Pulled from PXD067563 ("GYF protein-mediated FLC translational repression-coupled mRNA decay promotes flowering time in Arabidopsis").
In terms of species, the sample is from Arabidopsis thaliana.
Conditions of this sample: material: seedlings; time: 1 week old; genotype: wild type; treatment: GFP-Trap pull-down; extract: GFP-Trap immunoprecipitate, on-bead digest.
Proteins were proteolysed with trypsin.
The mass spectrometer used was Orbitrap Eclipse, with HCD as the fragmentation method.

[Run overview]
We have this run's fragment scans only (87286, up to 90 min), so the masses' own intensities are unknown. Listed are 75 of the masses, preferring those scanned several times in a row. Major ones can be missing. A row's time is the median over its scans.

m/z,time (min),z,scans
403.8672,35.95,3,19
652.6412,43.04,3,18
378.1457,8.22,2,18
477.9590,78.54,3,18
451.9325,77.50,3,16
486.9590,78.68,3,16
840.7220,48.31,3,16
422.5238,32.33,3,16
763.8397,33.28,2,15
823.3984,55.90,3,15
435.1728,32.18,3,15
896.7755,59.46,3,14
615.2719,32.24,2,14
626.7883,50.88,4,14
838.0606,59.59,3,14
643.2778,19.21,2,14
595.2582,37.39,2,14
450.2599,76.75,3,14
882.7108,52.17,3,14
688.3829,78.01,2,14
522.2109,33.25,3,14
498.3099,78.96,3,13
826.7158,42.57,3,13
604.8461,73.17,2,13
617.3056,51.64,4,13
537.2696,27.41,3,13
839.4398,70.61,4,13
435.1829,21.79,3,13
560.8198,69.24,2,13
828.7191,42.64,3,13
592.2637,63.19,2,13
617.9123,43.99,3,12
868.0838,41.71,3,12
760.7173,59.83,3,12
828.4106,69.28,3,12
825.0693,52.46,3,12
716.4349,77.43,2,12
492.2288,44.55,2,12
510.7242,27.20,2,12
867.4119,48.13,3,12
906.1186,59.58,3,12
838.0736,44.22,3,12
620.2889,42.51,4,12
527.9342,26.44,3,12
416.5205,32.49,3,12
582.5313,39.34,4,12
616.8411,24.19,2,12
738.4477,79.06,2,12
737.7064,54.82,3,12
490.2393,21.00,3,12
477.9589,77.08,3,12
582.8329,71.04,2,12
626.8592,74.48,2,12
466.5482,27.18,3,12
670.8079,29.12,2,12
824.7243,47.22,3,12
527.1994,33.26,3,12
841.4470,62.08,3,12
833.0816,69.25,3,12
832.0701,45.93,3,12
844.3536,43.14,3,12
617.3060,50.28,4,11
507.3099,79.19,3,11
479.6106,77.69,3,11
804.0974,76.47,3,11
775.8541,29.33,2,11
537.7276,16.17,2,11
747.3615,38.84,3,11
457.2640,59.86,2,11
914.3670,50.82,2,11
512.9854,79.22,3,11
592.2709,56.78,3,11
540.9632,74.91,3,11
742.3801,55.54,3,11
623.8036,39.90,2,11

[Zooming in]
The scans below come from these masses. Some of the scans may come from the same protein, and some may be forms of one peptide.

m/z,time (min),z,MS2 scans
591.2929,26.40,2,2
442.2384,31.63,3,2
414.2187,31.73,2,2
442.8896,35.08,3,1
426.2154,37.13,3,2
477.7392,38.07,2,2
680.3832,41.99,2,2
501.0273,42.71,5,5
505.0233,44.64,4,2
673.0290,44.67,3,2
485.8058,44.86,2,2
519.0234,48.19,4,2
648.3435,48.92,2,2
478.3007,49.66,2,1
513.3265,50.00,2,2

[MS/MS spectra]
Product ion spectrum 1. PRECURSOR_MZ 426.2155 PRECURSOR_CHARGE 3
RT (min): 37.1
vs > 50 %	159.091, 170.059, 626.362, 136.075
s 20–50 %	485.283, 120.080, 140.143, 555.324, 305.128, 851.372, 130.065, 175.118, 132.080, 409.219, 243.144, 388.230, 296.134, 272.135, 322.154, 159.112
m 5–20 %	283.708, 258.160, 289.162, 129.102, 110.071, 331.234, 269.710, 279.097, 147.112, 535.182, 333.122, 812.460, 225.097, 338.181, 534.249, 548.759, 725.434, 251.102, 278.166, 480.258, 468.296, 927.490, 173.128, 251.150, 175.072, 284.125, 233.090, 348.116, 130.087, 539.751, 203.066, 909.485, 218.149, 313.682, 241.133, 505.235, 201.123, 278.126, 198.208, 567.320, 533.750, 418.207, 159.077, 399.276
Possible peptides:
1. WYDSVASHLAK - confident, 99%
Fragment matches:
imm(H)	110.071
y1-H2O	129.102
y1-NH3	130.087
imm(Y)	136.075
y1	147.112
imm(W)	159.091
y2-NH3	201.123
y2	218.149
internal ASH-H2O	278.126
y5²⁺	278.166
internal ASH	296.134
y6²⁺	313.682
a2	322.154
y3	331.234
internal SHL	338.181
internal ASHL	409.219
y4	468.296
y5	555.324
y6	626.362
y7	725.434
y8	812.460
y9-H2O	909.485
y9	927.490

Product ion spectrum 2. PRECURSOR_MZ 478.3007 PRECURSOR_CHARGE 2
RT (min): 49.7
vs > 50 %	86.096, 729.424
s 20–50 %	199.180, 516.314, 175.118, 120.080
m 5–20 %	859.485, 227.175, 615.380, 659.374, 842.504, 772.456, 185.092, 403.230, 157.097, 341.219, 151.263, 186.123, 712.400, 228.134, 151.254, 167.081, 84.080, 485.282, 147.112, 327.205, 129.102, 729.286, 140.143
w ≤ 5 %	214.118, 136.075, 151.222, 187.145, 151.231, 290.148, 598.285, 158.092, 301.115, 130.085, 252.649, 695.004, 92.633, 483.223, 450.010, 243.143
Possible peptides:
1. ILNVILDR - confident, 99%
Fragment matches:
imm(L/I)	86.096
y1-NH3	158.092
y1	175.118
internal NV-CO	186.123
a2	199.180
internal NV	214.118
b2	227.175
internal LN	228.134
y2	290.148
b3	341.219
y3	403.230
y4	516.314
y5	615.380
y6-NH3	712.400
y6	729.424
y7	842.504

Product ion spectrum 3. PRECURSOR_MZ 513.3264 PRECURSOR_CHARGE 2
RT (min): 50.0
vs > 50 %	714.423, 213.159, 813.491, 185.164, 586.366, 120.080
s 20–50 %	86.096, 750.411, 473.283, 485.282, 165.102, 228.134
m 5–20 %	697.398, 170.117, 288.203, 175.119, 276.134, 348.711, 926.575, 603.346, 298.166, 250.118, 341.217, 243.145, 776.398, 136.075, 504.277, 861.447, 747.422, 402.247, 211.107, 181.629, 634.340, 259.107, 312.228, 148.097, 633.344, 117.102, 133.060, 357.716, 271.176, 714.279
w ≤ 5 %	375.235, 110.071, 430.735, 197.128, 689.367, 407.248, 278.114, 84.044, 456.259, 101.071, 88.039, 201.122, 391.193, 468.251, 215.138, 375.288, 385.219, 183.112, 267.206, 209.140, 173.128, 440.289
Possible peptides:
1. VLVQLANLR - confident, 99%
Fragment matches:
imm(Q-NH3)	84.044
imm(L/I)	86.096
imm(Q)	101.071
y1	175.119
a2	185.164
b2	213.159
internal VQ	228.134
y2-NH3	271.176
y2	288.203
b3	312.228
internal LVQ	341.217
y6²⁺	357.716
y3-NH3	385.219
y3	402.247
y7²⁺	407.248
b4	440.289
y4-NH3	456.259
y4	473.283
y5	586.366
y6-NH3	697.398
y6	714.423
y7	813.491
y8	926.575

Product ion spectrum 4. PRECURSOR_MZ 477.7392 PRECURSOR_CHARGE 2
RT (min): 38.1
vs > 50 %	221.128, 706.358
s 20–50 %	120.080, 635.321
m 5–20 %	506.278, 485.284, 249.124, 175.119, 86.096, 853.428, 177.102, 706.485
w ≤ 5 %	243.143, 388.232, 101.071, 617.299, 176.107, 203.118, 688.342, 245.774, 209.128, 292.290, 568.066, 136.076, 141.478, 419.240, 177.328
Possible peptides:
1. TFAESIMR - confident, 99%
Fragment matches:
imm(L/I)	86.096
imm(F)	120.080
y1	175.119
a2	221.128
b2	249.124
y4	506.278
y5	635.321
y6-H2O	688.342
y6	706.358
y7	853.428

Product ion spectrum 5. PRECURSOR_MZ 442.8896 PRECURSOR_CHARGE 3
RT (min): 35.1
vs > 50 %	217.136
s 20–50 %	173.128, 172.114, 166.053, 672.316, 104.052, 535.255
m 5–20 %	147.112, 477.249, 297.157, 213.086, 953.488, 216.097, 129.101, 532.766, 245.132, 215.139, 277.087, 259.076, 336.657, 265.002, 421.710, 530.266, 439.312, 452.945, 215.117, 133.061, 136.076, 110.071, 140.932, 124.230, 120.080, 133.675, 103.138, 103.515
Possible peptides:
1. MIEPAIHAMADK - probable, 90%
Fragment matches:
imm(M)	104.052
imm(H)	110.071
y1-H2O	129.101
y1	147.112
a2	217.136
b2	245.132
y6²⁺	336.657
y9²⁺	477.249
y10-H2O²⁺	532.766
y5	535.255
y6	672.316
y9	953.488

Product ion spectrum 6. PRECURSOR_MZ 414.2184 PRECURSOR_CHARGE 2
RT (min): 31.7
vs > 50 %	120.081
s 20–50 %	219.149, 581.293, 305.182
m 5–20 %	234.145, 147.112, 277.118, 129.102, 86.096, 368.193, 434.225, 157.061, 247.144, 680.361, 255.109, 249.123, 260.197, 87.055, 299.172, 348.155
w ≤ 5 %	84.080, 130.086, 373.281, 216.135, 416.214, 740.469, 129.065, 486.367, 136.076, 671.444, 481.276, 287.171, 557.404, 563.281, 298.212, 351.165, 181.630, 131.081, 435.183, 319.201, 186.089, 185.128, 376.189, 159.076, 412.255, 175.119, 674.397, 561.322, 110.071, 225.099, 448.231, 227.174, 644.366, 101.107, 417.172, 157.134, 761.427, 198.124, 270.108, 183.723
Possible peptides:
1. FVFEASK - confident, 99%
Fragment matches:
imm(K-NH3)	84.080
imm(K)	101.107
imm(F)	120.081
y1-H2O	129.102
y1-NH3	130.086
internal AS-CO	131.081
y1	147.112
internal AS	159.076
y2-H2O	216.135
a2	219.149
y2	234.145
b2	247.144
internal FE-CO	249.123
internal FE	277.118
y3-H2O	287.171
y3	305.182
internal FEA	348.155
internal VFE	376.189
y4-H2O	416.214
y4	434.225
y5-H2O	563.281
y5	581.293
y6	680.361

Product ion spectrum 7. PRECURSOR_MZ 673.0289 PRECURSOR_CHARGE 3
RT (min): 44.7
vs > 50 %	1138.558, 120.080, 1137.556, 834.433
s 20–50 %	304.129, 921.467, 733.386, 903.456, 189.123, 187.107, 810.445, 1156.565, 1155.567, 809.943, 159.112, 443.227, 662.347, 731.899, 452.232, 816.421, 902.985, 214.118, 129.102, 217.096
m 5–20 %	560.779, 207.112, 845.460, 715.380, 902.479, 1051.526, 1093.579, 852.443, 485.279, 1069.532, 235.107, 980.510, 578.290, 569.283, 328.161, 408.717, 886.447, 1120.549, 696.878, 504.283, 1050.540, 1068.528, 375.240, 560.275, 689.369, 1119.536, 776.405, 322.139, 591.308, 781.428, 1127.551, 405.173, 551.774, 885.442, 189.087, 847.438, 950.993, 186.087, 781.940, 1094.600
Possible peptides:
1. VNNAGVANALIQHEWRPK - confident, 99%
Fragment matches:
y1-H2O	129.102
b2	214.118
b3	328.161
y5	715.380
y12²⁺	731.899
y13²⁺	781.428
y14²⁺	809.943
y14²⁺+i	810.445
y6-H2O	834.433
y15²⁺	845.460
y6	852.443
y16²⁺	902.479
y16²⁺+i	902.985
y17-NH3²⁺	950.993
y7	980.510
y8	1093.579
Probably co-isolated: KFVESAATSFSVA, 2+, precursor 672.35. Ions: y2 189.123, b3 375.240, b4 504.283, b5 591.308, b6 662.347, b7 733.386, b9 921.467, b10 1068.528, b11 1155.567

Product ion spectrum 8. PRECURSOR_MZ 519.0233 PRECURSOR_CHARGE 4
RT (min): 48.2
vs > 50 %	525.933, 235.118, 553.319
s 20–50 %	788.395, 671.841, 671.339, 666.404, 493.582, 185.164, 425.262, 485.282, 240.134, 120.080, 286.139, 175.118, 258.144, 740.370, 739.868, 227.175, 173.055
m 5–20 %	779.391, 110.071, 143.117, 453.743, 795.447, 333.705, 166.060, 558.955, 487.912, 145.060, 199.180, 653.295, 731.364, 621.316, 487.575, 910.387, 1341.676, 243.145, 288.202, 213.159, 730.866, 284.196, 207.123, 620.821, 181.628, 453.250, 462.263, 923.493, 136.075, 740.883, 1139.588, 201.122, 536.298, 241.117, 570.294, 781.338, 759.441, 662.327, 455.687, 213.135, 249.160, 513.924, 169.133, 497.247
Possible peptides:
1. N(deam)GLLVPHTTTDQELQHLR - probable, 95%
Fragment matches:
imm(H)	110.071
a2	145.060
b2	173.055
y1	175.118
internal LV-CO	185.164
internal LL-CO	199.180
internal PH-CO	207.123
y3²⁺	213.135
internal LV	213.159
internal LL	227.175
internal PH	235.118
a3	258.144
internal GLL	284.196
b3	286.139
y2	288.202
y5²⁺	333.705
y3	425.262
y7-H2O²⁺	453.250
y7-NH3²⁺	453.743
y12³⁺	493.582
y13³⁺	525.933
y4-NH3	536.298
y4	553.319
y14³⁺	558.955
y9²⁺	570.294
y10²⁺	620.821
y5	666.404
y11²⁺	671.339
y11²⁺+i	671.841
y12-H2O²⁺	730.866
y12-H2O²⁺+i	731.364
y12²⁺	739.868
y12²⁺+i	740.370
y13-H2O²⁺	779.391
y13²⁺	788.395
y6	795.447
y9	1139.588
y11	1341.676

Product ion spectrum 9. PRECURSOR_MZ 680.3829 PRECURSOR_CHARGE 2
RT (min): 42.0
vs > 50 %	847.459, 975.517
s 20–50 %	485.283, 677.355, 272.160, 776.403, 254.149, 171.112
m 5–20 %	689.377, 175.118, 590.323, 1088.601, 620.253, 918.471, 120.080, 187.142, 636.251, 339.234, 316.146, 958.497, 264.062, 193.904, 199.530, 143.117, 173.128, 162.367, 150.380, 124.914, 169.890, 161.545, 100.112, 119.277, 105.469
Possible peptides:
1. VATIQGLSGTGSLR - confident, 99%
Fragment matches:
a2	143.117
b2	171.112
y1	175.118
b3-H2O	254.149
b3	272.160
y6	590.323
y7	677.355
y9	847.459
y10-NH3	958.497
y10	975.517
y11	1088.601

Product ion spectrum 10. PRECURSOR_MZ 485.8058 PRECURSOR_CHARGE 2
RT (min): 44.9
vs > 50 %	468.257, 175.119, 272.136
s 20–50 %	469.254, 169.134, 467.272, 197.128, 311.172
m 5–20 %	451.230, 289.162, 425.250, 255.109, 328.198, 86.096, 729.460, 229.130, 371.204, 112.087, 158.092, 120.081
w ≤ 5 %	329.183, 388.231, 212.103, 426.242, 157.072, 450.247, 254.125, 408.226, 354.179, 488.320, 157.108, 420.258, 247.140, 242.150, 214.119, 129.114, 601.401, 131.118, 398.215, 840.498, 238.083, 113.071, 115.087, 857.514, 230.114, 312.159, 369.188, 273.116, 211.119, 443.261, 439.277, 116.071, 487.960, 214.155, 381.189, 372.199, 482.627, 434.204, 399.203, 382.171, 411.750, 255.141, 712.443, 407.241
Possible peptides:
1. IQQLSLLR - confident, 99%
Fragment matches:
imm(L/I)	86.096
imm(R-NH3)	112.087
imm(R)	129.114
y1-H2O	157.108
y1-NH3	158.092
y1	175.119
a2	214.155
b2	242.150
internal QLS-H2O	311.172
internal QLS	329.183
y7-H2O²⁺	420.258
y4	488.320
y5	601.401
y6-NH3	712.443
y6	729.460
y7-NH3	840.498
y7	857.514

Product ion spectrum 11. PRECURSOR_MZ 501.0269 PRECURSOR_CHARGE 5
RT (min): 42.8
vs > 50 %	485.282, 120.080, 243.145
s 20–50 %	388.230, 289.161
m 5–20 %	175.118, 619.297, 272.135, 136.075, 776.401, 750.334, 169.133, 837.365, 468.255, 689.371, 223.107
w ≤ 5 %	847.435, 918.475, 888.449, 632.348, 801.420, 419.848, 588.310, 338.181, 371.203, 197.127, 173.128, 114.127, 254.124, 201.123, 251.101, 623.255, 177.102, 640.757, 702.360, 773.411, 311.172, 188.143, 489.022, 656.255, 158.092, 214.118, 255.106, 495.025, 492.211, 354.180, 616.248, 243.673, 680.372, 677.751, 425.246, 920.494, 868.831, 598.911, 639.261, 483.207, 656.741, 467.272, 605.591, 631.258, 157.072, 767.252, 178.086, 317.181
Possible peptides: no reliable match

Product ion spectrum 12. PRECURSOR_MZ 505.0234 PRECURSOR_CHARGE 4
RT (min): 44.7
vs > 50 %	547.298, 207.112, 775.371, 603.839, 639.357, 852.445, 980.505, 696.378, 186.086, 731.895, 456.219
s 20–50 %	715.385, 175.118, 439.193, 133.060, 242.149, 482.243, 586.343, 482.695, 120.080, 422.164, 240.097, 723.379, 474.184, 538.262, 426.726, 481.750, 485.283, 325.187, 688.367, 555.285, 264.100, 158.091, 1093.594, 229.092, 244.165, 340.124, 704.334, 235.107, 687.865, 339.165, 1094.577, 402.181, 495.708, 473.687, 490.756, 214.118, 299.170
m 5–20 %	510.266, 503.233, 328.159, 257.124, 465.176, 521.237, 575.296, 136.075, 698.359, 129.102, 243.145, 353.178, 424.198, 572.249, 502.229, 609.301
The same neutral mass as scan 7, at another charge and at about the same time. Shared peaks include that scan's b2, b3, y5, y6, y7, y8 and y12²⁺.
Possible peptides:
1. VNNAGVANALIQHEWRPK - confident, 99%
Fragment matches:
y1-H2O	129.102
internal NA-CO	158.091
internal NA	186.086
b2	214.118
internal NN	229.092
internal IQ	242.149
y2	244.165
internal ANA	257.124
internal NAL	299.170
b3	328.159
y6²⁺	426.726
b5-NH3	439.193
b5	456.219
y7-H2O²⁺	481.750
y7-NH3²⁺	482.243
y7²⁺	490.756
b6-NH3	538.262
y8²⁺	547.298
b6	555.285
y4	586.343
y9²⁺	603.839
b7-NH3	609.301
y10²⁺	639.357
y11-NH3²⁺	687.865
y11-NH3²⁺+i	688.367
y11²⁺	696.378
y5-NH3	698.359
y5	715.385
y12-NH3²⁺	723.379
y12²⁺	731.895
y6	852.445
y7	980.505
y8	1093.594

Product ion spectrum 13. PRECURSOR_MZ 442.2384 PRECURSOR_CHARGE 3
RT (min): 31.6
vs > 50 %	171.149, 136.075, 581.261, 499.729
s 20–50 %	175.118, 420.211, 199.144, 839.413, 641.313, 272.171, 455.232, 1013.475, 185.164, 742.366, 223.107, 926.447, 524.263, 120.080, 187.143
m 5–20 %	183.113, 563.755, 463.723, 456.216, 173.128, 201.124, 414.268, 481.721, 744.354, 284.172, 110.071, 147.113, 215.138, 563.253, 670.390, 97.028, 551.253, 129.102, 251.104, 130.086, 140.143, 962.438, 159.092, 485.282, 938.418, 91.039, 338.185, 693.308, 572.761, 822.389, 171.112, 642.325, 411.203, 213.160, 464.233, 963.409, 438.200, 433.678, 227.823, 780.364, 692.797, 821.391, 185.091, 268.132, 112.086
Possible peptides:
1. VVISSPTWGNHK - confident, 99%
Fragment matches:
imm(H)	110.071
y1-H2O	129.102
y1-NH3	130.086
y1	147.113
imm(W)	159.092
a2	171.149
b2	199.144
y2	284.172
y7-H2O²⁺	411.203
y7²⁺	420.211
y4	455.232
y8²⁺	463.723
y5	641.313
internal PTWGNH	693.308
y6	742.366
y7-NH3	822.389
y7	839.413
y8	926.447
y9	1013.475

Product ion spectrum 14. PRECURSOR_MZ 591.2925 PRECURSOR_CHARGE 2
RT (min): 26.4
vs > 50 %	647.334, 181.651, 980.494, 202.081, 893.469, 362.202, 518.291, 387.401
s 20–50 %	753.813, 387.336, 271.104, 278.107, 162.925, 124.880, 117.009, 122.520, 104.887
Possible peptides:
1. SNSFVEGVSQK - confident, 99%
Fragment matches:
b2	202.081
b3-H2O	271.104
y3	362.202
y5	518.291
y6	647.334
y8	893.469
y9	980.494

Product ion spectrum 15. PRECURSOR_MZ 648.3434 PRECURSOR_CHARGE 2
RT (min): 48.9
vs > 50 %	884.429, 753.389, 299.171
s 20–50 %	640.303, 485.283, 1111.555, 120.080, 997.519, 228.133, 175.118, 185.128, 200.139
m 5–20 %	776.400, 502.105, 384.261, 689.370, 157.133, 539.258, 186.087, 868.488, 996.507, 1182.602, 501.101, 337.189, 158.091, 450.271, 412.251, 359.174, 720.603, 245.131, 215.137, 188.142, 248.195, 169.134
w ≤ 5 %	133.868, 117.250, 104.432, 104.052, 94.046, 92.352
Possible peptides:
1. LANLMLTNYSR - confident, 99%
Fragment matches:
imm(M)	104.052
a2	157.133
y1-NH3	158.091
y1	175.118
b2	185.128
internal AN	186.087
internal NL-CO	200.139
internal LT	215.137
internal NL	228.133
internal LM	245.131
b3	299.171
internal NLM	359.174
a4	384.261
b4	412.251
y4	539.258
y5	640.303
y6	753.389
y7	884.429
y8	997.519
y9	1111.555
y10	1182.602

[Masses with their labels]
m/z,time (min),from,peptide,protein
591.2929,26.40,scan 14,SNSFVEGVSQK,VHA-C
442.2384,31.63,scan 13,VVISSPTWGNHK,ASP5
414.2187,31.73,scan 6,FVFEASK,HSR201 like protein (Q0WLD8)
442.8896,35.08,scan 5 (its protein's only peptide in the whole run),MIEPAIHAMADK,TRX2 (rests on one peptide)
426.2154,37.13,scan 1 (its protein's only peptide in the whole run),WYDSVASHLAK,At5g12110 (rests on one peptide)
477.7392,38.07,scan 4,TFAESIMR,VHA-C
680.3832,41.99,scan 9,VATIQGLSGTGSLR,ASP5
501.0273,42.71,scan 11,unknown,-
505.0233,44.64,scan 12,VNNAGVANALIQHEWRPK,VDAC3
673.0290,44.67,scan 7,VNNAGVANALIQHEWRPK,VDAC3
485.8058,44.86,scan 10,IQQLSLLR,Expressed protein (O80503)
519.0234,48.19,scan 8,N(deam)GLLVPHTTTDQELQHLR,EIF6-2
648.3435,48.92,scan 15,LANLMLTNYSR,HSR201 like protein (Q0WLD8)
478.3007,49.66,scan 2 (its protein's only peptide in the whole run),ILNVILDR,EMB2369 (rests on one peptide)
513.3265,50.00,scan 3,VLVQLANLR,HSR201 like protein (Q0WLD8)

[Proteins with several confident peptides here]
- Scans 3, 6 and 15: 3 peptides of HSR201 like protein (At4g15390, Q0WLD8). These scans cover residues 236-242, 286-294 and 361-371 of its 458 residues.
- Scans 4 and 14: 2 peptides of V-type proton ATPase subunit C (VHA-C, Q9SDS7). These scans cover residues 62-72 and 301-308 of its 375 residues.
- Scans 9 and 13: 2 peptides of Aspartate aminotransferase, chloroplastic (ASP5, P46248). These scans cover residues 146-159 and 174-185 of its 453 residues.